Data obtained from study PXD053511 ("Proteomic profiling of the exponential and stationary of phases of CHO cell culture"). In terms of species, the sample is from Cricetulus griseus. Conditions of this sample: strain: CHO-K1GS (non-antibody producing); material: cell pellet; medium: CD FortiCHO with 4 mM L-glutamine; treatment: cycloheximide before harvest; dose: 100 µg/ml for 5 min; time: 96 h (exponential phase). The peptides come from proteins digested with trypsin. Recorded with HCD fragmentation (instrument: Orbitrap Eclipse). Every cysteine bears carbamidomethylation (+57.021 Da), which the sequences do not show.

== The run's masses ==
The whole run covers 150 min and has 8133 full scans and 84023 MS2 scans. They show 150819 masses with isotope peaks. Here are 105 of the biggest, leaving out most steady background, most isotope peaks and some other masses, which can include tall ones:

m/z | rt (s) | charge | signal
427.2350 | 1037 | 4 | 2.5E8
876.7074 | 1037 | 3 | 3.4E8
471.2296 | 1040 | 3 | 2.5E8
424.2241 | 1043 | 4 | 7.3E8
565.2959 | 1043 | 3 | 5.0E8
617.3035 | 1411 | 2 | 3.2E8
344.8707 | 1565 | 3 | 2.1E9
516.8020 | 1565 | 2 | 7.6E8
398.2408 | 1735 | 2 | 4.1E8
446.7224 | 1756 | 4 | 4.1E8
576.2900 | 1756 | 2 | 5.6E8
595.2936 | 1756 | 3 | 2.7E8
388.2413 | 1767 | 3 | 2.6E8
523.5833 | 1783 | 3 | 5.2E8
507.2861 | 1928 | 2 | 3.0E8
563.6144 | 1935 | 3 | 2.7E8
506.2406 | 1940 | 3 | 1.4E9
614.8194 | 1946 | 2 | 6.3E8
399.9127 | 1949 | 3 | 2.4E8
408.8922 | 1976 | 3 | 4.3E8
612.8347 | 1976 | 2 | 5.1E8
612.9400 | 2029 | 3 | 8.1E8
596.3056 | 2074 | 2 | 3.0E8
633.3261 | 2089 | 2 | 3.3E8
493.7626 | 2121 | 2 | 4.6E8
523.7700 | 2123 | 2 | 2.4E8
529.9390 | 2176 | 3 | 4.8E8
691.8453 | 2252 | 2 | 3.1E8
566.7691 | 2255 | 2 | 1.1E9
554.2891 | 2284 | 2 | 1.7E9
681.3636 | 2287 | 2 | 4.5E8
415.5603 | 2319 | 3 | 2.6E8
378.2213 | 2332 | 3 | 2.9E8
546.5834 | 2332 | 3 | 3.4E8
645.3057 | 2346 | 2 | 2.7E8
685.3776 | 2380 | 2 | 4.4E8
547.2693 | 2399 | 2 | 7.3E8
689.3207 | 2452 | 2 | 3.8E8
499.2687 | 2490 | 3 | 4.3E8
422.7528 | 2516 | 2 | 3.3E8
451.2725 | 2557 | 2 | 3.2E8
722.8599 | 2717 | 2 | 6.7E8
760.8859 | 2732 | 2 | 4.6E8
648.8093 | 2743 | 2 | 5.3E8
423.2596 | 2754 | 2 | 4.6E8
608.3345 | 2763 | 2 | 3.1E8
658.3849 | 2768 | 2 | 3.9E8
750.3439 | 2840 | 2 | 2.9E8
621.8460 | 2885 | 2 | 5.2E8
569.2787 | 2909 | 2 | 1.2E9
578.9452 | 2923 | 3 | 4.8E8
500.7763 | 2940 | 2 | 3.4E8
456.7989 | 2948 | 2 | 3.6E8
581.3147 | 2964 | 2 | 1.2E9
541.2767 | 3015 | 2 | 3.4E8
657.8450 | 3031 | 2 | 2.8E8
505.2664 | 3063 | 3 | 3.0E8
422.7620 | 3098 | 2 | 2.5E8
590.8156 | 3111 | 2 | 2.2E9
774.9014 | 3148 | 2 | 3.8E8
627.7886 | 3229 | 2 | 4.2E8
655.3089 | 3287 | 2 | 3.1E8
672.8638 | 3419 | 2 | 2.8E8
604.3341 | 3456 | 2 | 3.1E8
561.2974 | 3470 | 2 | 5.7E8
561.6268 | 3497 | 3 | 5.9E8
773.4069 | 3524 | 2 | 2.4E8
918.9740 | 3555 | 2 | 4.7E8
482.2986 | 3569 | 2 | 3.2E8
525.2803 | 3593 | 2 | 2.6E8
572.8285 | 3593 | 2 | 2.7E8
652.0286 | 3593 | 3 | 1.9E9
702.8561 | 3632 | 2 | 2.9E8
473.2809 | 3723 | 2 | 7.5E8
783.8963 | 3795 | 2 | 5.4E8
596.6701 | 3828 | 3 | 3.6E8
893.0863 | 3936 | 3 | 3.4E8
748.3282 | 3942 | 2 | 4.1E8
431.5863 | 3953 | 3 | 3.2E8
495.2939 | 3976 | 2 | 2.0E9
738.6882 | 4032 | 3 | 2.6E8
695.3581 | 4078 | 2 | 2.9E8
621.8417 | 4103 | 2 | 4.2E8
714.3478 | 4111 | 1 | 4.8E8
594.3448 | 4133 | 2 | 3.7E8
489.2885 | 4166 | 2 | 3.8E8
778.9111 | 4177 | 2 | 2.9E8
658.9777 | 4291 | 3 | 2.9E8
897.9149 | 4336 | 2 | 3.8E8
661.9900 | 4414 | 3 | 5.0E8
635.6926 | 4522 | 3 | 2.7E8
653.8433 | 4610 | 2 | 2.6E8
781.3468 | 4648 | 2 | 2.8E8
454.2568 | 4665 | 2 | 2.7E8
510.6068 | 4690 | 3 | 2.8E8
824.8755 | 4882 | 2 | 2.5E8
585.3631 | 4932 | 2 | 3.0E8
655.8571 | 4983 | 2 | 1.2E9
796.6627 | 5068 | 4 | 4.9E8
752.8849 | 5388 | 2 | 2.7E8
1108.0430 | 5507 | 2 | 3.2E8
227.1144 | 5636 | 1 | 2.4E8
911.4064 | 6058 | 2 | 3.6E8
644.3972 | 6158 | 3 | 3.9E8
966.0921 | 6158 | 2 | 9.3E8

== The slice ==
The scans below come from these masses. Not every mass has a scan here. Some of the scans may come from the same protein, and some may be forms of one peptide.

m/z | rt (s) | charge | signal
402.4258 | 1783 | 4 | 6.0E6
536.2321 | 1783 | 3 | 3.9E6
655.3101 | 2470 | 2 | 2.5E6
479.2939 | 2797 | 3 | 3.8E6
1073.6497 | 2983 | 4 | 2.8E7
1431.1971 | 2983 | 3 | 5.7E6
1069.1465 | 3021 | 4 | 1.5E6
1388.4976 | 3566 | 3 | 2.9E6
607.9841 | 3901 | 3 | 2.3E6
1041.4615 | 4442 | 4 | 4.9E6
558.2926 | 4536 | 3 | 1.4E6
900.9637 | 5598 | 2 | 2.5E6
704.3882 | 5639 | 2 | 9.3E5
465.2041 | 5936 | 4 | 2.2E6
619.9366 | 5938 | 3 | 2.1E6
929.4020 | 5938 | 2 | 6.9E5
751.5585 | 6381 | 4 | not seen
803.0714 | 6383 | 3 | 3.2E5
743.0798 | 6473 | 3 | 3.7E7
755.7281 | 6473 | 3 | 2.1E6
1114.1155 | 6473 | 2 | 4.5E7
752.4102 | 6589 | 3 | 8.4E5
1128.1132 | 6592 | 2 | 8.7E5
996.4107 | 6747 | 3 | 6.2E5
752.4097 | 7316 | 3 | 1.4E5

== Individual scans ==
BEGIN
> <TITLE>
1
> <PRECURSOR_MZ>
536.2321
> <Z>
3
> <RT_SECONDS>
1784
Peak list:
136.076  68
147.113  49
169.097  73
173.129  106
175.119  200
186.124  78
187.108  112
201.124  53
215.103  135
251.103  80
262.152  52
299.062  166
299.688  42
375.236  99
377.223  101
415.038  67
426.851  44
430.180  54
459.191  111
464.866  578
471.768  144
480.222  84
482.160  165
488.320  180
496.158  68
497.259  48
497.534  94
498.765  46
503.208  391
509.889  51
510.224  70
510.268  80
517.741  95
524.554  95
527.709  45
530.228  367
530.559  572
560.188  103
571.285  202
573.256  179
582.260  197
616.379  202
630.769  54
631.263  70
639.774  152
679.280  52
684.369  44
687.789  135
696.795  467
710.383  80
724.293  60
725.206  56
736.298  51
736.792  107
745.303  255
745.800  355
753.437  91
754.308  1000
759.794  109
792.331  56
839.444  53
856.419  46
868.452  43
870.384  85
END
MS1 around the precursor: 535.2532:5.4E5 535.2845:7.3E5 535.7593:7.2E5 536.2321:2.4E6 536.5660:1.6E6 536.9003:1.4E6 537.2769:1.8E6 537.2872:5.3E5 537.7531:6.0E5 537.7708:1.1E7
Sequences that fit:
  VDNDENEHQLSLR, carrying a calcium ion in place of two protons (+37.947 Da) at an undetermined site: good
Source protein: Nucleophosmin (LOC100761791, A0A8C2LDB4)
Peaks accounted for: 173.129 [internal-LS-CO]; 175.119 [y1]; 187.108 [a2]; 201.124 [internal-LS]; 215.103 [b2]; 299.688 [y5-H2O²⁺]; 375.236 [y3]; 377.223 [y6²⁺]; 426.851 [y10³⁺]; 464.866 [y11³⁺]; 488.320 [y4]; 496.158 [b8²⁺]; 498.765 [y8²⁺]; 503.208 [y12³⁺]; 530.228 [p-H2O³⁺]; 530.559 [p-NH3³⁺]; 560.188 [b9²⁺]; 573.256 [y9-H2O²⁺]; 582.260 [y9²⁺]; 616.379 [y5]; 630.769 [y10-H2O²⁺]; 631.263 [y10-NH3²⁺]; 639.774 [y10²⁺]; 687.789 [y11-H2O²⁺]; 696.795 [y11²⁺]; 725.206 [b6]; 745.303 [y12-H2O²⁺]; 745.800 [y12-NH3²⁺]; 753.437 [y6]; 754.308 [y12²⁺]

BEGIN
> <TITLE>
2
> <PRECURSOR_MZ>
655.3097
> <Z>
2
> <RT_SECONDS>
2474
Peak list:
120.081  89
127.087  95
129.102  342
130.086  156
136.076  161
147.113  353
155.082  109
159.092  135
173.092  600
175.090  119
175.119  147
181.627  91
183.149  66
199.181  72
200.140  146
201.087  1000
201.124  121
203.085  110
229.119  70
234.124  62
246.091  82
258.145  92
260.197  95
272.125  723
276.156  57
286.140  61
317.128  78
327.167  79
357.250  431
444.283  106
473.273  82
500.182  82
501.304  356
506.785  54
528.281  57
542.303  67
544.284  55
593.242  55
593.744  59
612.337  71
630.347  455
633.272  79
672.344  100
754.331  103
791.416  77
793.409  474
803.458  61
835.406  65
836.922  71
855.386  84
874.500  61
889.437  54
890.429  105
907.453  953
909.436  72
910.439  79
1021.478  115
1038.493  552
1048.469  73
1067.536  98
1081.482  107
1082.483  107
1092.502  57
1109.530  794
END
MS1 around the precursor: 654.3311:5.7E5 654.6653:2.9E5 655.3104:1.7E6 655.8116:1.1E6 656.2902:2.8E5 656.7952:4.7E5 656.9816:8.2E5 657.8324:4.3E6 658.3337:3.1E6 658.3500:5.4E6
Sequences that fit:
  AEAMNYEGSPIK: firm
Source protein: Nucleophosmin (LOC100761791, A0A8C2LDB4)
Peaks accounted for: 129.102 [y1-H2O]; 130.086 [y1-NH3]; 136.076 [immonium Y]; 147.113 [y1]; 173.092 [a2]; 175.090 [internal-AM-CO]; 201.087 [b2]; 203.085 [internal-AM]; 246.091 [internal-MN]; 260.197 [y2]; 272.125 [b3]; 317.128 [internal-AMN]; 357.250 [y3]; 444.283 [y4]; 500.182 [b5-NH3]; 501.304 [y5]; 612.337 [y6-H2O]; 630.347 [y6]; 793.409 [y7]; 889.437 [y8-H2O]; 890.429 [y8-NH3]; 907.453 [y8]; 1038.493 [y9]; 1092.502 [y10-NH3]; 1109.530 [y10]

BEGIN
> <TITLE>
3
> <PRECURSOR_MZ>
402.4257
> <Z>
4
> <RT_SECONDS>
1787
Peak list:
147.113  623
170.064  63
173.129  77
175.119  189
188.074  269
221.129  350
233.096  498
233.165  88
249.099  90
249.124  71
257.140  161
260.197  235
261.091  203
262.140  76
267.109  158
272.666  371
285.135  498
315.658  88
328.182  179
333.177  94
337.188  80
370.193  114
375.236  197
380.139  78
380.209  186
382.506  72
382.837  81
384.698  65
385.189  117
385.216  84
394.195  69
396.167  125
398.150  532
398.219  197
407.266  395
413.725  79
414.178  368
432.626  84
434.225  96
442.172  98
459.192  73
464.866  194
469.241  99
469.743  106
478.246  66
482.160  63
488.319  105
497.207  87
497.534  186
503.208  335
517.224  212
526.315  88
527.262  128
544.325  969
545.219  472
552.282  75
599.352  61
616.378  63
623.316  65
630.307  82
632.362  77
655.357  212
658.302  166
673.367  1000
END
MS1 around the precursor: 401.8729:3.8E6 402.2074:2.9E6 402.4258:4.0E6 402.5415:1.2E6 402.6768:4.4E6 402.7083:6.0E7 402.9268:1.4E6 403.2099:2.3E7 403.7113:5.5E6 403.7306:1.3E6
Sequences that fit:
  VDNDENEHQLSLR + a calcium ion in place of two protons (+37.947 Da) (site open): tentative
Source protein: Nucleophosmin (LOC100761791, A0A8C2LDB4), if the peptide is right
Peaks accounted for: 175.119 [y1]; 375.236 [y3]; 464.866 [y11³⁺]; 488.319 [y4]; 503.208 [y12³⁺]; 599.352 [y5-NH3]; 616.378 [y5]

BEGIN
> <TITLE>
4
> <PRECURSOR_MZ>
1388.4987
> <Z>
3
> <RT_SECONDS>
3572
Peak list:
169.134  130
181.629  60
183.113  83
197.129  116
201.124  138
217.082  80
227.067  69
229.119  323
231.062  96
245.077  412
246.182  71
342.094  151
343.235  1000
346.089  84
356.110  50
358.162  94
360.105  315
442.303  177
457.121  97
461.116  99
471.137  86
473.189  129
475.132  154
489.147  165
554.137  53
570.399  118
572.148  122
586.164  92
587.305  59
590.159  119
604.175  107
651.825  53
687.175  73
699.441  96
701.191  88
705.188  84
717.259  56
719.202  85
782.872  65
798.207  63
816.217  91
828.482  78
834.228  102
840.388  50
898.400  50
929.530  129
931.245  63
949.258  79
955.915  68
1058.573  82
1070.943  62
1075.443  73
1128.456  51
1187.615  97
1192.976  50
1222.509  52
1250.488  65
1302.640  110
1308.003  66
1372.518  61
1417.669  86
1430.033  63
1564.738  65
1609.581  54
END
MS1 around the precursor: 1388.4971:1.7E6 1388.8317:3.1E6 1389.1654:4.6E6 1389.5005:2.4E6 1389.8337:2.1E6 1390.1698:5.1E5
Sequences that fit:
  IDEDEDDDDEDDEDDEDDDDDDFDDEETEEKVPVK: firm
Source protein: Nucleophosmin (LOC100761791, A0A8C2LDB4)
Peaks accounted for: 169.134 [internal-VP-CO]; 197.129 [internal-VP]; 201.124 [a2]; 217.082 [internal-DE-CO]; 227.067 [internal-DE-H2O]; 229.119 [b2]; 231.062 [internal-DD]; 245.077 [internal-DE]; 246.182 [y2]; 342.094 [internal-DED-H2O]; 343.235 [y3]; 346.089 [internal-DDD]; 358.162 [b3]; 360.105 [internal-DED]; 442.303 [y4]; 461.116 [internal-DDDD]; 473.189 [b4]; 475.132 [internal-DEDD]; 489.147 [internal-DEDE]; 570.399 [y5]; 651.825 [y11²⁺]; 699.441 [y6]; 717.259 [b6]; 782.872 [y13²⁺]; 828.482 [y7]; 840.388 [y14²⁺]; 929.530 [y8]; 1058.573 [y9]; 1187.615 [y10]; 1302.640 [y11]; 1417.669 [y12]; 1564.738 [y13]

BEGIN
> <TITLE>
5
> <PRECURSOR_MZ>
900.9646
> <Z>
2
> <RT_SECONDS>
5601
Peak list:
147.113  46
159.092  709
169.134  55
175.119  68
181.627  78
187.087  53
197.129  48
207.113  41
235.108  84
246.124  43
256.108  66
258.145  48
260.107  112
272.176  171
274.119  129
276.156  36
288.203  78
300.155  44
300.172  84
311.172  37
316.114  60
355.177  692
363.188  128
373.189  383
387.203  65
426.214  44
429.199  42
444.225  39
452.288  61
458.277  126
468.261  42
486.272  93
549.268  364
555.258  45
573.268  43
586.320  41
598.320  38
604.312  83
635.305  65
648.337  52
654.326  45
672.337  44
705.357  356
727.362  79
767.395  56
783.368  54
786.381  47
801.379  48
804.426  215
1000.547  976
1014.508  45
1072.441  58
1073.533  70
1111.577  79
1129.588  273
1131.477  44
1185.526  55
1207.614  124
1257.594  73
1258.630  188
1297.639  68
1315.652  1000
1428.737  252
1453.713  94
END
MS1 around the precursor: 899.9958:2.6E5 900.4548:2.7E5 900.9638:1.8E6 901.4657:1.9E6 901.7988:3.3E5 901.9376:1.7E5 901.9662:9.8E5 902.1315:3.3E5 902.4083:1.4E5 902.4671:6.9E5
Sequences that fit:
  VSWLGEEPVVGVWSEK: firm
Source protein: Glutamate-rich WD repeat-containing protein 1 (Grwd1, A0A3L7HI24)
Peaks accounted for: 147.113 [y1]; 159.092 [immonium W]; 169.134 [internal-PV-CO]; 197.129 [internal-PV]; 246.124 [internal-SW-CO]; 256.108 [internal-SW-H2O]; 258.145 [y2-H2O]; 272.176 [internal-WL-CO]; 274.119 [internal-SW]; 276.156 [y2]; 300.155 [internal-LGE]; 300.172 [internal-WL]; 316.114 [internal-GEE]; 355.177 [b3-H2O]; 363.188 [y3]; 373.189 [b3]; 387.203 [internal-SWL]; 429.199 [internal-LGEE]; 444.225 [internal-SWLG]; 452.288 [internal-PVVGV]; 458.277 [a4]; 468.261 [b4-H2O]; 486.272 [b4]; 549.268 [y4]; 648.337 [y5]; 654.326 [b6-H2O]; 672.337 [b6]; 705.357 [y6]; 783.368 [b7-H2O]; 801.379 [b7]; 804.426 [y7]; 1000.547 [y9]; 1111.577 [y10-H2O]; 1129.588 [y10]; 1258.630 [y11]; 1297.639 [y12-H2O]; 1315.652 [y12]; 1428.737 [y13]

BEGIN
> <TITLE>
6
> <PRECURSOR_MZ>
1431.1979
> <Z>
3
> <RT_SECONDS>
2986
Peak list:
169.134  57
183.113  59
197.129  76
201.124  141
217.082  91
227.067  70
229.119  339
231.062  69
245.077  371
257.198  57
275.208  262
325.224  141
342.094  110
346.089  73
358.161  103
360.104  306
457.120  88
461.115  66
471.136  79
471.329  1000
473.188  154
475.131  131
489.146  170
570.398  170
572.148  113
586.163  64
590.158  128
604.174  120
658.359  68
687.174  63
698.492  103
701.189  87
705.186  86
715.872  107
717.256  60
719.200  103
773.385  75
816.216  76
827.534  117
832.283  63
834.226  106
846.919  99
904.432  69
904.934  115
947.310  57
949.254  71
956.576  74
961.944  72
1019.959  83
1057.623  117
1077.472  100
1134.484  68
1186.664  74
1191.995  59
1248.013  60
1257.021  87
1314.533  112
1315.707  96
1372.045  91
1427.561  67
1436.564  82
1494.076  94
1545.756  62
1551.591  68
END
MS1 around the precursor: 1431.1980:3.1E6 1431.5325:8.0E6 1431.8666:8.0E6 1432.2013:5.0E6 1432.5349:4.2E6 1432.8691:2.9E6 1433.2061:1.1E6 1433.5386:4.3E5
Compared with scan 4, the neutral mass is about 128.10 Da heavier. Shared peaks include that scan's b2, b3, b4 and b6. Shifted by that mass: scan 4's y3 to 471.329 (y4 here), y4 to 570.398 (y5 here), y5 to 698.492 (y6 here), y6 to 827.534 (y7 here), y7 to 956.576 (y8 here).
Sequences that fit:
  IDEDEDDDDEDDEDDEDDDDDDFDDEETEEKVPVKK: firm
Source protein: Nucleophosmin (LOC100761791, A0A8C2LDB4)
Peaks accounted for: 169.134 [internal-VP-CO]; 197.129 [internal-VP]; 201.124 [a2]; 217.082 [internal-DE-CO]; 227.067 [internal-DE-H2O]; 229.119 [b2]; 231.062 [internal-DD]; 245.077 [internal-DE]; 257.198 [y2-H2O]; 275.208 [y2]; 325.224 [internal-KVP]; 342.094 [internal-DED-H2O]; 346.089 [internal-DDD]; 358.161 [b3]; 360.104 [internal-DED]; 461.115 [internal-DDDD]; 471.329 [y4]; 473.188 [b4]; 475.131 [internal-DEDD]; 489.146 [internal-DEDE]; 570.398 [y5]; 658.359 [y11²⁺]; 698.492 [y6]; 715.872 [y12²⁺]; 717.256 [b6]; 773.385 [y13²⁺]; 827.534 [y7]; 832.283 [b7]; 846.919 [y14²⁺]; 904.432 [y15²⁺]; 904.934 [y15²⁺+i]; 947.310 [b8]; 956.576 [y8]; 961.944 [y16²⁺]; 1057.623 [y9]; 1134.484 [y19²⁺]; 1186.664 [y10]; 1191.995 [y20²⁺]; 1248.013 [y21-NH3²⁺]; 1315.707 [y11]; 1427.561 [y24-NH3²⁺]; 1545.756 [y13]

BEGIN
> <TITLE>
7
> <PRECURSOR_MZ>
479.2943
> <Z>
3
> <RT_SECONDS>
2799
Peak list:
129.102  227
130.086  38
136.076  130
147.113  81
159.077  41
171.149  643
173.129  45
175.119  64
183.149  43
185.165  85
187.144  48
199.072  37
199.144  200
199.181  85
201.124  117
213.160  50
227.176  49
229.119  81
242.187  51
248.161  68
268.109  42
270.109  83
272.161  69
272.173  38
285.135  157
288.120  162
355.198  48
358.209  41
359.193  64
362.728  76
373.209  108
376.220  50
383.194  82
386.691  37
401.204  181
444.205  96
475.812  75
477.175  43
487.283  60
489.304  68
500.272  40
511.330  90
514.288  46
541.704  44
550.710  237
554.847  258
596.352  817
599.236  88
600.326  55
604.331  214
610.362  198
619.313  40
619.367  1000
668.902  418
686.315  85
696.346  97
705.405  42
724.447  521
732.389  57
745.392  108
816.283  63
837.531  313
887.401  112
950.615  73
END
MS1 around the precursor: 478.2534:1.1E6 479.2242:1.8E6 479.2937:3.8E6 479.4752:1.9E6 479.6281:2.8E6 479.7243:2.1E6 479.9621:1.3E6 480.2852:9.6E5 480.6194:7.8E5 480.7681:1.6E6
Sequences that fit:
  VVESALIKPINPR: firm
Source protein: Vitamin K-dependent protein S (Pros1, A0A8C2LN33)
Peaks accounted for: 159.077 [internal-SA]; 171.149 [a2]; 175.119 [y1]; 199.144 [b2]; 199.181 [internal-LI-CO]; 201.124 [internal-VE-CO]; 227.176 [internal-LI]; 229.119 [internal-VE]; 242.187 [internal-IK]; 270.109 [internal-ESA-H2O]; 272.161 [internal-SAL]; 272.173 [y2]; 288.120 [internal-ESA]; 362.728 [y6²⁺]; 401.204 [internal-ESAL]; 475.812 [y8²⁺]; 511.330 [y9²⁺]; 554.847 [y10²⁺]; 596.352 [y5]; 610.362 [y11-H2O²⁺]; 619.367 [y11²⁺]; 668.902 [y12²⁺]; 724.447 [y6]; 837.531 [y7]; 950.615 [y8]

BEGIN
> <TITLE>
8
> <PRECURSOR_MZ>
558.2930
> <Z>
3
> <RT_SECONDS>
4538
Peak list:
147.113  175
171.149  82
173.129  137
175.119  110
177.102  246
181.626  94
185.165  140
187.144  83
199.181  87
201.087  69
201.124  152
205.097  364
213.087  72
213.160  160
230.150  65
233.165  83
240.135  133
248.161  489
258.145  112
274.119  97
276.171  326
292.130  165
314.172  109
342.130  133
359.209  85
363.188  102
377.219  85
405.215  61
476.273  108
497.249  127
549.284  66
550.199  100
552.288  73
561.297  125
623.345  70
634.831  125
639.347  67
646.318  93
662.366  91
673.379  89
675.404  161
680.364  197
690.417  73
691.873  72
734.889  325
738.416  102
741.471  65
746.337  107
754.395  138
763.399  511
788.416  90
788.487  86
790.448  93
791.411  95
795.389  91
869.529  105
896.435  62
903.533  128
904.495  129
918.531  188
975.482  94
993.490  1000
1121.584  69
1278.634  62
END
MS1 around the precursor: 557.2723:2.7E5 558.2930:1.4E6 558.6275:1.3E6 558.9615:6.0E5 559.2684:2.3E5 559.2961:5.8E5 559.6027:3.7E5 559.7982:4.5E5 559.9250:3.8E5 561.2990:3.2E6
Sequences that fit:
  FGSLFKPTDGFLDTK: firm
Source protein: Vitamin K-dependent protein S (Pros1, A0A8C2LN33)
Peaks accounted for: 147.113 [y1]; 173.129 [internal-SL-CO]; 177.102 [a2]; 201.124 [internal-SL]; 205.097 [b2]; 230.150 [y2-H2O]; 240.135 [internal-GSL-H2O]; 248.161 [y2]; 258.145 [internal-GSL]; 274.119 [b3-H2O]; 276.171 [internal-FK]; 292.130 [b3]; 363.188 [y3]; 377.219 [a4]; 405.215 [b4]; 476.273 [y4]; 561.297 [y10²⁺]; 623.345 [y5]; 634.831 [y11²⁺]; 662.366 [b6-H2O]; 734.889 [y13²⁺]; 754.395 [y14-H2O²⁺]; 763.399 [y14²⁺]; 795.389 [y7]; 896.435 [y8]; 1121.584 [y10]

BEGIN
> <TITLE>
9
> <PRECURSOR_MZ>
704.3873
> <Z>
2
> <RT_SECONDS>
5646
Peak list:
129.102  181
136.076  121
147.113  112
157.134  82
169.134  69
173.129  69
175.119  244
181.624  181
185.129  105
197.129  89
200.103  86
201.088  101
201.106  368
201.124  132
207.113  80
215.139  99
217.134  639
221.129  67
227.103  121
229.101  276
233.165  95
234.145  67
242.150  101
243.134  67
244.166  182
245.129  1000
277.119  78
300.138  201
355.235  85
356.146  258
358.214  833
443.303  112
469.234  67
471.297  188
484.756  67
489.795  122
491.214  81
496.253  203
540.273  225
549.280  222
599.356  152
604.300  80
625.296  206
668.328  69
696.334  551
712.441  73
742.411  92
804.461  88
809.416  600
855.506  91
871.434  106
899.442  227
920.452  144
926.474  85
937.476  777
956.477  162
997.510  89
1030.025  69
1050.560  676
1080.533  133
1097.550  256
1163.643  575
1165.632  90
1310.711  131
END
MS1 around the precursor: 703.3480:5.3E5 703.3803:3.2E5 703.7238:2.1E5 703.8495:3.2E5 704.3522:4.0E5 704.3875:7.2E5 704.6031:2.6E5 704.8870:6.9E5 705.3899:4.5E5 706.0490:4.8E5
Sequences that fit:
  MQHRKQQLPNK: fair
Source protein: Lysine-specific demethylase 2B (I79_019981, G3I8U9), if the peptide is right
Peaks accounted for: 129.102 [y1-H2O]; 147.113 [y1]; 358.214 [y3]; 469.234 [b7²⁺]; 471.297 [y4]; 599.356 [y5]; 809.416 [b6]; 855.506 [y7]; 920.452 [b7-NH3]; 937.476 [b7]; 1050.560 [b8]

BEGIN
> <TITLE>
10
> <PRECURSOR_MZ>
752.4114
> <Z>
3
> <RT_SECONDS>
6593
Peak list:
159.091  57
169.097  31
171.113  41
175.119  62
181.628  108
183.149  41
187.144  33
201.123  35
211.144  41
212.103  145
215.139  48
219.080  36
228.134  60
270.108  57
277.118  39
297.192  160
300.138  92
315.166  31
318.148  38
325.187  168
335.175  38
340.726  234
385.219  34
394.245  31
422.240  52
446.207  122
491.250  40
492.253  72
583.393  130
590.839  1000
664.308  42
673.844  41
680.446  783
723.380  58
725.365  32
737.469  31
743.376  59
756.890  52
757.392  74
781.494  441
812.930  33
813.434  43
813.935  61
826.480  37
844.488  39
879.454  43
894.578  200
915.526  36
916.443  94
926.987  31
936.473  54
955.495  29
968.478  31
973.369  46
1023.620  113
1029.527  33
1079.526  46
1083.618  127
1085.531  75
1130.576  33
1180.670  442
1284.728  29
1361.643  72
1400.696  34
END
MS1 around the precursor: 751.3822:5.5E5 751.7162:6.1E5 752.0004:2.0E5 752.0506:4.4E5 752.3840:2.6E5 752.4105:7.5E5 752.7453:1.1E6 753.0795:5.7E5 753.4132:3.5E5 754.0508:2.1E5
Sequences that fit:
  MSVQPTVS[Formyl]LGGFEITPPVVLR: good
Source protein: Nucleophosmin (LOC100761791, A0A8C2LDB4)
Peaks accounted for: 175.119 [y1]; 219.080 [b2]; 228.134 [internal-LGG]; 300.138 [b3-H2O]; 315.166 [internal-SVQ]; 318.148 [b3]; 325.187 [internal-VQP]; 340.726 [y6²⁺]; 446.207 [b4]; 491.250 [internal-FEIT]; 583.393 [y5]; 680.446 [y6]; 725.365 [b7-H2O]; 743.376 [b7]; 781.494 [y7]; 894.578 [y8]; 1023.620 [y9]; 1085.531 [b11]; 1284.728 [y12]; 1361.643 [b13]

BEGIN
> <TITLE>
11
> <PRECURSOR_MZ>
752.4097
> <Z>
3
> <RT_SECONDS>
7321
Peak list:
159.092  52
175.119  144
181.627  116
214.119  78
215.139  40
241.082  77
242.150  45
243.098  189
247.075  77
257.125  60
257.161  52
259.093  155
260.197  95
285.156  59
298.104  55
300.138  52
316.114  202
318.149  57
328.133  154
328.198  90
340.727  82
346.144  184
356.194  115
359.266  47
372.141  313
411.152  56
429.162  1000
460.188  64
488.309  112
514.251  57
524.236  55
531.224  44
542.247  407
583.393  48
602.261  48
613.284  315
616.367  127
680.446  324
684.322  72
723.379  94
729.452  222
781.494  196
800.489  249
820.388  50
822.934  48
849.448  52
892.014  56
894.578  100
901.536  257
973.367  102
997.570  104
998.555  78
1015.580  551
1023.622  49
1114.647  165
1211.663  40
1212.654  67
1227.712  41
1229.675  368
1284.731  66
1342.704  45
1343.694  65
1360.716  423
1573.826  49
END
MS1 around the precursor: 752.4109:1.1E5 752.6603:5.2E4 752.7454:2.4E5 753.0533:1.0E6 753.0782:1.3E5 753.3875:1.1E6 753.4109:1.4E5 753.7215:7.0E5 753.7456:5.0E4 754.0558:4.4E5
Sequences that fit:
  MS[Formyl]VQPTVSLGGFEITPPVVLR: tentative
  [Formyl]-MSVQPTVSLGGFEITPPVVLR: tentative
Source protein: Nucleophosmin (LOC100761791, A0A8C2LDB4)
Peaks accounted for (best match): 175.119 [y1]; 247.075 [b2]; 318.149 [a3]; 328.133 [b3-H2O]; 340.727 [y6²⁺]; 346.144 [b3]; 583.393 [y5]; 680.446 [y6]; 781.494 [y7]; 894.578 [y8]; 1023.622 [y9]; 1227.712 [y11]; 1284.731 [y12]

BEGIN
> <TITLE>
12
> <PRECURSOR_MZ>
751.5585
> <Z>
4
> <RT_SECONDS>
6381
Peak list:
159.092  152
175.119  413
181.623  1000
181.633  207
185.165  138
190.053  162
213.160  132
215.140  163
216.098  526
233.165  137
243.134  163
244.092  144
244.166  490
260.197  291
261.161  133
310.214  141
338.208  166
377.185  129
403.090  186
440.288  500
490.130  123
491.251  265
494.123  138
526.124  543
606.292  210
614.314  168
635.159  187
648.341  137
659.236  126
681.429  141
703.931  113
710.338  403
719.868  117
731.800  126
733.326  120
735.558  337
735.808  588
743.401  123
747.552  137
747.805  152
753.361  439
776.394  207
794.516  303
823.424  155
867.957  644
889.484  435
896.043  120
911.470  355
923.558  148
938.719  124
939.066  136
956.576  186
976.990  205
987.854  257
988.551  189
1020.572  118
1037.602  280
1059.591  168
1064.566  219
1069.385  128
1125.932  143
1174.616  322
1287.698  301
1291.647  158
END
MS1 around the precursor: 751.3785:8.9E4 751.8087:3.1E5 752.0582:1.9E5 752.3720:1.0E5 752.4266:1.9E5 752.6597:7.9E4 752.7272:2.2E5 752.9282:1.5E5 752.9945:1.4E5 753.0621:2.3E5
Sequences that fit:
  MEDS[Phospho]M[Oxidation]DMDMSPLRPQNYLFGCELK: speculative
  MEDS[Phospho]MDM[Oxidation]DMSPLRPQNYLFGCELK: speculative
  M[Oxidation]EDS[Phospho]MDMDMSPLRPQNYLFGCELK: speculative
Source protein: Nucleophosmin (LOC100761791, A0A8C2LDB4), if the peptide is right
Peaks accounted for (best match): 260.197 [y2]; 377.185 [y6²⁺]; 606.292 [y5]; 735.558 [p-CH4SO⁴⁺]; 735.808 [p-CH4SO⁴⁺+i]; 753.361 [y6]; 867.957 [y14²⁺]; 911.470 [y15²⁺]; 976.990 [y16²⁺]; 987.854 [b16²⁺]; 1069.385 [b17²⁺]; 1125.932 [b18²⁺]

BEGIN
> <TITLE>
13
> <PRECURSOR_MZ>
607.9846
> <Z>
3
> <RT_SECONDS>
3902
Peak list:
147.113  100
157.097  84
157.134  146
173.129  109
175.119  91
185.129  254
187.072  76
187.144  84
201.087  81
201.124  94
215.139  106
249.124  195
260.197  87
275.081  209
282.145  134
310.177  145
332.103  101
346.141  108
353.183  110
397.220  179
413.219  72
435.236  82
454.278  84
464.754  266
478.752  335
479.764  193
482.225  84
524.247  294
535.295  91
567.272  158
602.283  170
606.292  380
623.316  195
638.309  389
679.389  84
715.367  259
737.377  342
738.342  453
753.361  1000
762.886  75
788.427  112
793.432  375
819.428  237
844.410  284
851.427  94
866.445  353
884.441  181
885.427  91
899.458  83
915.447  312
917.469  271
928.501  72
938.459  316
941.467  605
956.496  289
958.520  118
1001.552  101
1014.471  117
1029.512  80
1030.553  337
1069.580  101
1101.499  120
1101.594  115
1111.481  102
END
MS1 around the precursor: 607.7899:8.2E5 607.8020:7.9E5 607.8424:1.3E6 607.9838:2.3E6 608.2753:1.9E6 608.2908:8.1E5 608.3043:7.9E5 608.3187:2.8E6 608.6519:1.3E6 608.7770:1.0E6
Sequences that fit:
  SPLRPQNYLFGCELK: firm
Source protein: Nucleophosmin (LOC100761791, A0A8C2LDB4)
Peaks accounted for: 147.113 [y1]; 157.097 [a2]; 260.197 [y2]; 397.220 [b7²⁺]; 454.278 [b4]; 478.752 [b8²⁺]; 535.295 [b9²⁺]; 606.292 [y5]; 679.389 [b6]; 753.361 [y6]; 762.886 [y12²⁺]; 793.432 [b7]; 819.428 [y13²⁺]; 866.445 [y7]; 928.501 [a8]; 956.496 [b8]; 1029.512 [y8]; 1069.580 [b9]

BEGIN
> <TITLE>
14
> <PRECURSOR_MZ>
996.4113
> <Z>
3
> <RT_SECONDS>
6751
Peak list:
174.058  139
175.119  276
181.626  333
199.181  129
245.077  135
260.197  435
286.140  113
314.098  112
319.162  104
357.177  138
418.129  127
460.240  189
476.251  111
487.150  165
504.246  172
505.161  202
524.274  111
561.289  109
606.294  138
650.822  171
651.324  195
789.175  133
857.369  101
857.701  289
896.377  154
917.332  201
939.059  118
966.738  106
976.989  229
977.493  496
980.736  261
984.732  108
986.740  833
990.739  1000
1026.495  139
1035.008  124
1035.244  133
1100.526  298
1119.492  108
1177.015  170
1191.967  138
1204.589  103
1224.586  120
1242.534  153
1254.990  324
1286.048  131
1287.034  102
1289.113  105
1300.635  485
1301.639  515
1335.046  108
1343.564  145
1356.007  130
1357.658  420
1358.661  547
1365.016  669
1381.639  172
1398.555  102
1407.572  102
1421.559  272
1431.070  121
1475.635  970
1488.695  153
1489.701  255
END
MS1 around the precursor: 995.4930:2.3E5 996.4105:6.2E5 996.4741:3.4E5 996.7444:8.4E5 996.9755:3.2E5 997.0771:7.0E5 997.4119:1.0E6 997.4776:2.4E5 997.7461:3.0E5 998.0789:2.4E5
Sequences that fit: no peptide assigned

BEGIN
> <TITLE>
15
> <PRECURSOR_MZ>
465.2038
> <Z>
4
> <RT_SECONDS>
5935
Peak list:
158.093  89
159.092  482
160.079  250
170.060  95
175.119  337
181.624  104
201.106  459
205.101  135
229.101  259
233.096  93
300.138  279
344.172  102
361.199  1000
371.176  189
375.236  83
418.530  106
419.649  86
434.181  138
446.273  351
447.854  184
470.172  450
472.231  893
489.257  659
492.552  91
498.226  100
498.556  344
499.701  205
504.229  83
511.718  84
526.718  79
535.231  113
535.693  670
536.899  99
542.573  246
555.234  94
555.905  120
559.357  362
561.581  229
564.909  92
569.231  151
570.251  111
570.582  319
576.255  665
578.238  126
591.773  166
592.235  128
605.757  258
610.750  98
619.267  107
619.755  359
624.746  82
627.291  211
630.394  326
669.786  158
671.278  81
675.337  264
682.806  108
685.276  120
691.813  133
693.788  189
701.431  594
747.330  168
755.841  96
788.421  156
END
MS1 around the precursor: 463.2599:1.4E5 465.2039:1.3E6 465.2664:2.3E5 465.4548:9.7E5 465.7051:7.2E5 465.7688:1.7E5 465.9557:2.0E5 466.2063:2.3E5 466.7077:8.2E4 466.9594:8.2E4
Sequences that fit:
  MTDQEAIQDLWQWR + a calcium ion in place of two protons (+37.947 Da) (site open): good
Source protein: Nucleophosmin (LOC100761791, A0A8C2LDB4)
Peaks accounted for: 158.093 [y1-NH3]; 159.092 [immonium W]; 175.119 [y1]; 205.101 [a2]; 233.096 [b2]; 344.172 [y2-NH3]; 361.199 [y2]; 472.231 [y3-NH3]; 489.257 [y3]; 526.718 [y7-NH3²⁺]; 535.231 [y7²⁺]; 591.773 [y8²⁺]; 627.291 [y9²⁺]; 675.337 [y4]; 682.806 [y10-H2O²⁺]; 691.813 [y10²⁺]; 747.330 [y11-NH3²⁺]; 755.841 [y11²⁺]; 788.421 [y5]

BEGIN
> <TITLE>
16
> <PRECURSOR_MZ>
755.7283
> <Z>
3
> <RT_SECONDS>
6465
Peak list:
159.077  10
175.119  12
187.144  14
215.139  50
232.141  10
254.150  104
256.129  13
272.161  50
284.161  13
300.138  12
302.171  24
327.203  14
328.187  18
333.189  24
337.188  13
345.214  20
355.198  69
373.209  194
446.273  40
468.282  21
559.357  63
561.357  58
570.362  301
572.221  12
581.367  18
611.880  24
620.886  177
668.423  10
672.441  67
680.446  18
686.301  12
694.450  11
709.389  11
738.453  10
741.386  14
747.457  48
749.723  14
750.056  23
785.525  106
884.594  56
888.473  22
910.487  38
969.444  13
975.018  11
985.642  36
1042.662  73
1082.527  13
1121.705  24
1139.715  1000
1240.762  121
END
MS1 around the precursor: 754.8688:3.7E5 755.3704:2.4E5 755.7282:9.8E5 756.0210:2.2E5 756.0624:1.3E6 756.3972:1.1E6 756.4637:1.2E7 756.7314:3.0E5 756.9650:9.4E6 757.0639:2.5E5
Sequences that fit:
  MSVQPTVSLGGFEITPPVVLR and a calcium ion in place of two protons (+37.947 Da), position not fixed by the fragments: tentative
Source protein: Nucleophosmin (LOC100761791, A0A8C2LDB4), if the peptide is right
Peaks accounted for: 175.119 [y1]; 300.138 [b3-H2O]; 680.446 [y6]; 709.389 [y13-H2O²⁺]; 749.723 [p-H2O³⁺]; 750.056 [p-NH3³⁺]; 910.487 [y17²⁺]

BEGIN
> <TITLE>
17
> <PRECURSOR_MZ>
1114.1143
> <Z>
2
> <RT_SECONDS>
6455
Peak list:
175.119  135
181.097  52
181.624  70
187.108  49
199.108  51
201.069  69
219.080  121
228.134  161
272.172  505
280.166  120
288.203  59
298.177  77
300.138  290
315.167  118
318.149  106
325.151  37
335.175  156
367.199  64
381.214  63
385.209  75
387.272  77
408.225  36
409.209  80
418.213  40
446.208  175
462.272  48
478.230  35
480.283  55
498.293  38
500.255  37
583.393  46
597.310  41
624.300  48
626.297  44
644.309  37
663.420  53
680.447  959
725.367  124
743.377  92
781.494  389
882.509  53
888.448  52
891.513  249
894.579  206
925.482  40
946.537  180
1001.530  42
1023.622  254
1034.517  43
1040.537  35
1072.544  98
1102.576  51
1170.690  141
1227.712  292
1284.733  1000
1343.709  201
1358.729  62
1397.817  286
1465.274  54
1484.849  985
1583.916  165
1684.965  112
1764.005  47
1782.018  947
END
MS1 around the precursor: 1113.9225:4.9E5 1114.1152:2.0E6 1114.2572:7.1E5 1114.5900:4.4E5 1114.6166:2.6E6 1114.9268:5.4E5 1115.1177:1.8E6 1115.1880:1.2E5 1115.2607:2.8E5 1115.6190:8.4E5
Compared with scan 10, the neutral mass is about 28.00 Da lighter. Recurring here: that scan's b7, y1, y5, y6, y7, y8, y9 and y12.
Sequences that fit:
  MSVQPTVSLGGFEITPPVVLR: firm
Source protein: Nucleophosmin (LOC100761791, A0A8C2LDB4)
Peaks accounted for: 175.119 [y1]; 181.097 [internal-PT-H2O]; 187.108 [internal-SV]; 199.108 [internal-PT]; 201.069 [b2-H2O]; 219.080 [b2]; 228.134 [internal-VQ]; 288.203 [y2]; 300.138 [b3-H2O]; 315.167 [internal-SVQ]; 318.149 [b3]; 385.209 [internal-PTVS]; 387.272 [y3]; 418.213 [a4]; 446.208 [b4]; 498.293 [internal-PTVSL]; 583.393 [y5]; 626.297 [b6-H2O]; 644.309 [b6]; 663.420 [y6-NH3]; 680.447 [y6]; 725.367 [b7-H2O]; 743.377 [b7]; 781.494 [y7]; 882.509 [y17-H2O²⁺]; 891.513 [y17²⁺]; 894.579 [y8]; 925.482 [b9-H2O]; 946.537 [y18-H2O²⁺]; 1023.622 [y9]; 1170.690 [y10]; 1227.712 [y11]; 1284.733 [y12]; 1397.817 [y13]; 1484.849 [y14]; 1583.916 [y15]; 1684.965 [y16]; 1764.005 [y17-H2O]; 1782.018 [y17]
Likely also present: SPLGGPDPAELLLMGSYLGKPGPPQPALAQDPR/3 at m/z 1113.92, with 272.172 [y2]; 298.177 [b3]; 624.300 [b7]; 1034.517 [b11]; 1343.709 [y13]

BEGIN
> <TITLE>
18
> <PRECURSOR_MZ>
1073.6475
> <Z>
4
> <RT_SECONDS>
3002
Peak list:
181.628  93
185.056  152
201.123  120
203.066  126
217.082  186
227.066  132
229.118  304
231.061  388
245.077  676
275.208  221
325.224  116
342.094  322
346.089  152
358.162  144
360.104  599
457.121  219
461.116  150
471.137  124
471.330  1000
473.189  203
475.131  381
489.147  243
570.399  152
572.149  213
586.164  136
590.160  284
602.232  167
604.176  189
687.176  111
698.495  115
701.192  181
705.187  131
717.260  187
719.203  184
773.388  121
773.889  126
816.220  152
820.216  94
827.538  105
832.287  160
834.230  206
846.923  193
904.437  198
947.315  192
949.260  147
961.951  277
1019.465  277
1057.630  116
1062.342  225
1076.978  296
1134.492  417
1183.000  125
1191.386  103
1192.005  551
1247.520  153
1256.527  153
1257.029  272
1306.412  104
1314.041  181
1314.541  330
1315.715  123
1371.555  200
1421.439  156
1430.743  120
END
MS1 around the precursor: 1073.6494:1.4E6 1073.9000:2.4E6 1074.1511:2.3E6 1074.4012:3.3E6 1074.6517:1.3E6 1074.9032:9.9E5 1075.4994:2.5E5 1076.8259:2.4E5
The same neutral mass as scan 6, at another charge and at about the same time. Recurring here: that scan's y9, y11, y13²⁺, y14²⁺, y15²⁺, y16²⁺, y19²⁺ and y20²⁺.
Sequences that fit:
  IDEDEDDDDEDDEDDEDDDDDDFDDEETEEKVPVKK: firm
Source protein: Nucleophosmin (LOC100761791, A0A8C2LDB4)
Peaks accounted for: 201.123 [a2]; 203.066 [internal-DD-CO]; 217.082 [internal-DE-CO]; 227.066 [internal-DE-H2O]; 229.118 [b2]; 231.061 [internal-DD]; 245.077 [internal-DE]; 275.208 [y2]; 325.224 [internal-KVP]; 342.094 [internal-DED-H2O]; 346.089 [internal-DDD]; 358.162 [b3]; 360.104 [internal-DED]; 461.116 [internal-DDDD]; 471.330 [y4]; 473.189 [b4]; 475.131 [internal-DEDD]; 489.147 [internal-DEDE]; 570.399 [y5]; 602.232 [b5]; 698.495 [y6]; 717.260 [b6]; 773.388 [y13²⁺]; 773.889 [y13²⁺+i]; 827.538 [y7]; 832.287 [b7]; 846.923 [y14²⁺]; 904.437 [y15²⁺]; 947.315 [b8]; 961.951 [y16²⁺]; 1019.465 [y17²⁺]; 1057.630 [y9]; 1062.342 [b9]; 1076.978 [y18²⁺]; 1134.492 [y19²⁺]; 1183.000 [y20-H2O²⁺]; 1191.386 [b10]; 1192.005 [y20²⁺]; 1247.520 [y21-H2O²⁺]; 1256.527 [y21²⁺]; 1257.029 [y21²⁺+i]; 1306.412 [b11]; 1314.041 [y22²⁺]; 1314.541 [y22²⁺+i]; 1315.715 [y11]; 1371.555 [y23²⁺]; 1421.439 [b12]; 1430.743 [y12]

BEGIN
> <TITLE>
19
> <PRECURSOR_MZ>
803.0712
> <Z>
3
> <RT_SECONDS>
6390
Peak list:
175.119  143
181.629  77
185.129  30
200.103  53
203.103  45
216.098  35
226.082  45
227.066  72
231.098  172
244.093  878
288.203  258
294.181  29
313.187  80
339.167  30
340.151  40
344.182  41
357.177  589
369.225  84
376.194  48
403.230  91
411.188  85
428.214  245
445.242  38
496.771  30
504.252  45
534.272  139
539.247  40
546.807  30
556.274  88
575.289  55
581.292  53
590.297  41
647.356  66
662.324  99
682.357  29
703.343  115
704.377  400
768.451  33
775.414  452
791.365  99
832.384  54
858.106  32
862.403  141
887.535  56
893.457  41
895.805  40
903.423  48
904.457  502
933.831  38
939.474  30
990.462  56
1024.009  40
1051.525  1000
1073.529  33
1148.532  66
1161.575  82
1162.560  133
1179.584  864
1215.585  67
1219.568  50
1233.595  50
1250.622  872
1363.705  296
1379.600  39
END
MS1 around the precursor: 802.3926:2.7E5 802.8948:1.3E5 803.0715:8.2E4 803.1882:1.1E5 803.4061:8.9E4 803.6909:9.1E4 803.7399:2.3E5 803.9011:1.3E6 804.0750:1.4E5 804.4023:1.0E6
Sequences that fit:
  TELPLTLFLCAGTQAESAQSNR: good
Source protein: Glutamate-rich WD repeat-containing protein 1 (Grwd1, A0A3L7HI24)
Peaks accounted for: 175.119 [y1]; 203.103 [a2]; 231.098 [b2]; 344.182 [b3]; 376.194 [y3]; 504.252 [y4]; 575.289 [y5]; 662.324 [y6]; 768.451 [b7]; 791.365 [y7]; 862.403 [y8]; 990.462 [y9]; 1024.009 [y19-NH3²⁺]; 1148.532 [y11]; 1219.568 [y12]; 1379.600 [y13]
Likely also present: DQLAQFEAGLMDLR/2 at m/z 803.90, with 244.093 [b2]; 288.203 [y2]; 357.177 [b3]; 403.230 [y3]; 428.214 [b4]; 534.272 [y4]; 556.274 [b5]; 647.356 [y5]; 703.343 [b6]; 704.377 [y6]; 775.414 [y7]; 832.384 [b7]; 903.423 [b8]; 904.457 [y8]; 1051.525 [y9]; 1073.529 [b10]; 1179.584 [y10]; 1250.622 [y11]; 1363.705 [y12]

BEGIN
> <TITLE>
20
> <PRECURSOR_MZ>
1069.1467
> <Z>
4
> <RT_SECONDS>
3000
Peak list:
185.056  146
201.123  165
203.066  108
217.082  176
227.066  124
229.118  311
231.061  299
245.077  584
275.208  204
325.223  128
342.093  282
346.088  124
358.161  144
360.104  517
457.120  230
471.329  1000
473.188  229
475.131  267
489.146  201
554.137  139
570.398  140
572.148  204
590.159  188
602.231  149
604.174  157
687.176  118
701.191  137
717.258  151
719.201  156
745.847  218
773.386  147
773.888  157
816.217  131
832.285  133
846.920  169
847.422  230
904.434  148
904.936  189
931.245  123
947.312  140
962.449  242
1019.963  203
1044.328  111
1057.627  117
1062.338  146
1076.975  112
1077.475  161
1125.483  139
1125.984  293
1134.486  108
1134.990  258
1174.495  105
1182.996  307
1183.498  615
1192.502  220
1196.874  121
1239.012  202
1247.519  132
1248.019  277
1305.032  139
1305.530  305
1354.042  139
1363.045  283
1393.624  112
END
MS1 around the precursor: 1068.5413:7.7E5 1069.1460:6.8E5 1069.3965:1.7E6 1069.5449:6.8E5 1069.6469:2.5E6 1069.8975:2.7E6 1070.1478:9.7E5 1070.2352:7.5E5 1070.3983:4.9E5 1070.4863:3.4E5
Compared with scan 18, this peptide measures about 18.00 Da lighter. Recurring here: scan 18's y4, y5, y9, y13²⁺, y14²⁺, y15²⁺, y18²⁺ and y19²⁺. Moved by the same mass, divided by the ion's charge: that scan's y20²⁺ to 1182.996, y21²⁺ to 1247.519, y22²⁺ to 1305.032.
Sequences that fit:
  IDEDEDDDDEDDEDDED[Dehydrated]DDDDDFDDEETEEKVPVKK: tentative
  IDEDEDDDDEDDEDDEDD[Dehydrated]DDDDFDDEETEEKVPVKK: speculative
Source protein: Nucleophosmin (LOC100761791, A0A8C2LDB4), if the peptide is right
Peaks accounted for (best match): 201.123 [a2]; 229.118 [b2]; 275.208 [y2]; 325.223 [internal-KVP]; 342.093 [internal-DED[Dehydrated]]; 346.088 [internal-DDD]; 358.161 [b3]; 360.104 [internal-DED]; 457.120 [internal-DDED[Dehydrated]]; 471.329 [y4]; 473.188 [b4]; 475.131 [internal-DEDD]; 489.146 [internal-DEDE]; 570.398 [y5]; 602.231 [b5]; 717.258 [b6]; 773.386 [y13²⁺]; 773.888 [y13²⁺+i]; 832.285 [b7]; 846.920 [y14²⁺]; 847.422 [y14²⁺+i]; 904.434 [y15²⁺]; 904.936 [y15²⁺+i]; 947.312 [b8]; 1044.328 [b9-H2O]; 1057.627 [y9]; 1062.338 [b9]; 1076.975 [y18²⁺]; 1077.475 [y18²⁺+i]; 1125.483 [y19-H2O²⁺]; 1125.984 [y19-NH3²⁺]; 1134.486 [y19²⁺]; 1134.990 [y19²⁺+i]; 1182.996 [y20²⁺]; 1183.498 [y20²⁺+i]; 1239.012 [y21-NH3²⁺]; 1247.519 [y21²⁺]; 1248.019 [y21²⁺+i]; 1305.032 [y22²⁺]; 1305.530 [y22²⁺+i]; 1354.042 [y23-NH3²⁺]

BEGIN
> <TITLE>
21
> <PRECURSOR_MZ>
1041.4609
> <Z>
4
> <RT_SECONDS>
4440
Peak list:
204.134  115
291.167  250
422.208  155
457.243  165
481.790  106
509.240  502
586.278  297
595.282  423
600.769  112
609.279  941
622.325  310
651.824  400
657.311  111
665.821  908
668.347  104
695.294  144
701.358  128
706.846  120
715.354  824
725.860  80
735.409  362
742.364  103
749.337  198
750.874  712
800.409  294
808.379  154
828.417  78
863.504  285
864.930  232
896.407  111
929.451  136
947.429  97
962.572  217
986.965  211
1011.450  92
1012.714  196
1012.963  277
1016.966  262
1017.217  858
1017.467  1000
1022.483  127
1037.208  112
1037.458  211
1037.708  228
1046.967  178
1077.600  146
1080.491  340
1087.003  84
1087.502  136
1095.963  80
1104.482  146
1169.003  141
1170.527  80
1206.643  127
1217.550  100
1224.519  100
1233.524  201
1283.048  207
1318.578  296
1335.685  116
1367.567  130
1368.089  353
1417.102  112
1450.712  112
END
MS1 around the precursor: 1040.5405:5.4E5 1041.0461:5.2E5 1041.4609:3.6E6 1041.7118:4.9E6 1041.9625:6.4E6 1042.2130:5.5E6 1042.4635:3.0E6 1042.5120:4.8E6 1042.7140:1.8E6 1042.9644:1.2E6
Sequences that fit:
  CGSGPVHISGQHLVAVEEDAES[Phospho]EDEDEEDVKLLSMSGK: good
Source protein: Nucleophosmin (LOC100761791, A0A8C2LDB4)
Peaks accounted for: 204.134 [y2]; 291.167 [y3]; 422.208 [y4]; 481.790 [y9²⁺]; 509.240 [y5]; 600.769 [b12-NH3²⁺]; 609.279 [b12²⁺]; 622.325 [y6]; 657.311 [b13-NH3²⁺]; 665.821 [b13²⁺]; 668.347 [y12²⁺]; 695.294 [b7]; 706.846 [b14-NH3²⁺]; 715.354 [b14²⁺]; 725.860 [y13²⁺]; 735.409 [y7]; 742.364 [b15-NH3²⁺]; 750.874 [b15²⁺]; 800.409 [b16²⁺]; 808.379 [b8]; 863.504 [y8]; 864.930 [b17²⁺]; 929.451 [b18²⁺]; 962.572 [y9]; 986.965 [b19²⁺]; 1011.450 [y18-H3PO4²⁺]; 1016.966 [p-H3PO4⁴⁺]; 1017.217 [p-H3PO4⁴⁺+i]; 1017.467 [p-H3PO4⁴⁺+2i]; 1022.483 [b20²⁺]; 1037.208 [p-NH3⁴⁺]; 1037.458 [p-NH3⁴⁺+i]; 1037.708 [p-NH3⁴⁺+2i]; 1046.967 [y19-H3PO4²⁺]; 1077.600 [y10]; 1080.491 [b11]; 1087.003 [b21²⁺]; 1087.502 [b21²⁺+i]; 1095.963 [y19²⁺]; 1104.482 [y20-H3PO4²⁺]; 1169.003 [y21-H3PO4²⁺]; 1206.643 [y11]; 1217.550 [b12]; 1233.524 [y22-H3PO4²⁺]; 1283.048 [y23-H3PO4²⁺]; 1318.578 [y24-H3PO4²⁺]; 1335.685 [y12]; 1367.567 [y24²⁺]; 1417.102 [y25²⁺]; 1450.712 [y13]

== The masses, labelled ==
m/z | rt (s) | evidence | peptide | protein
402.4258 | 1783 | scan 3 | VDNDENEHQLSLR with a calcium ion in place of two protons (+37.947 Da) (unlocalised) (only a guess) | Nucleophosmin (A0A8C2LDB4), if the peptide is right
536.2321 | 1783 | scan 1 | VDNDENEHQLSLR plus a calcium ion in place of two protons (+37.947 Da), site not determined | Nucleophosmin (A0A8C2LDB4)
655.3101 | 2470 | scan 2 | AEAMNYEGSPIK | Nucleophosmin (A0A8C2LDB4)
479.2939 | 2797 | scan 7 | VVESALIKPINPR | Pros1
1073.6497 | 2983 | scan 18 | IDEDEDDDDEDDEDDEDDDDDDFDDEETEEKVPVKK | Nucleophosmin (A0A8C2LDB4)
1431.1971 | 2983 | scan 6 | IDEDEDDDDEDDEDDEDDDDDDFDDEETEEKVPVKK | Nucleophosmin (A0A8C2LDB4)
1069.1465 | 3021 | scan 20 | IDEDEDDDDEDDEDDED[Dehydrated]DDDDDFDDEETEEKVPVKK (uncertain) | Nucleophosmin (A0A8C2LDB4), if the peptide is right
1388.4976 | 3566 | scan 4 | IDEDEDDDDEDDEDDEDDDDDDFDDEETEEKVPVK | Nucleophosmin (A0A8C2LDB4)
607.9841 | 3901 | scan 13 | SPLRPQNYLFGCELK | Nucleophosmin (A0A8C2LDB4)
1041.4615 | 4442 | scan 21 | CGSGPVHISGQHLVAVEEDAES[Phospho]EDEDEEDVKLLSMSGK | Nucleophosmin (A0A8C2LDB4)
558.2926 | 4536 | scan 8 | FGSLFKPTDGFLDTK | Pros1
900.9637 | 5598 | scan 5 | VSWLGEEPVVGVWSEK | Grwd1
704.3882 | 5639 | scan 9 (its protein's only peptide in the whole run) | MQHRKQQLPNK (uncertain) | Lysine-specific demethylase 2B (G3I8U9), if the peptide is right (rests on one peptide)
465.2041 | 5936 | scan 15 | MTDQEAIQDLWQWR and a calcium ion in place of two protons (+37.947 Da), position not fixed by the fragments | Nucleophosmin (A0A8C2LDB4)
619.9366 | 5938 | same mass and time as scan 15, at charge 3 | MTDQEAIQDLWQWR plus a calcium ion in place of two protons (+37.947 Da), site not determined | Nucleophosmin (A0A8C2LDB4)
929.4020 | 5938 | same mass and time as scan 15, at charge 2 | MTDQEAIQDLWQWR with a calcium ion in place of two protons (+37.947 Da); the site is not settled | Nucleophosmin (A0A8C2LDB4)
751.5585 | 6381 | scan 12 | MEDS[Phospho]M[Oxidation]DMDMSPLRPQNYLFGCELK (only a guess) | Nucleophosmin (A0A8C2LDB4), if the peptide is right
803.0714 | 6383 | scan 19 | TELPLTLFLCAGTQAESAQSNR | Grwd1
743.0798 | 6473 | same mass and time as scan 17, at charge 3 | MSVQPTVSLGGFEITPPVVLR | Nucleophosmin (A0A8C2LDB4)
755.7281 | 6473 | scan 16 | MSVQPTVSLGGFEITPPVVLR with a calcium ion in place of two protons (+37.947 Da); the site is not settled (only a guess) | Nucleophosmin (A0A8C2LDB4), if the peptide is right
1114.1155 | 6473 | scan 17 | MSVQPTVSLGGFEITPPVVLR | Nucleophosmin (A0A8C2LDB4)
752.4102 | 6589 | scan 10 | MSVQPTVS[Formyl]LGGFEITPPVVLR | Nucleophosmin (A0A8C2LDB4)
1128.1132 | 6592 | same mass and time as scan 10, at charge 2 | MSVQPTVS[Formyl]LGGFEITPPVVLR | Nucleophosmin (A0A8C2LDB4)
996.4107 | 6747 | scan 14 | unknown | -
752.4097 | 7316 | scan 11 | MS[Formyl]VQPTVSLGGFEITPPVVLR (site uncertain) | Nucleophosmin (A0A8C2LDB4)

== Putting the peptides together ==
- Scans 1, 2, 4, 6, 10, 11, 13, 15, 17, 18 and 21: 8 peptides of Nucleophosmin (LOC100761791, A0A8C2LDB4). These scans cover residues 10-24, 33-45, 62-73, 81-101, 104-141, 158-193 and 276-289 of its 292 residues. Scans 3, 12, 16 and 20 may belong here too.
- Scans 5 and 19: 2 peptides of Glutamate-rich WD repeat-containing protein 1 (Grwd1, A0A3L7HI24). These scans cover residues 81-102 and 156-171 of its 445 residues.
- Scans 7 and 8: 2 peptides of Vitamin K-dependent protein S (Pros1, A0A8C2LN33). These scans cover residues 410-424 and 433-445 of its 675 residues.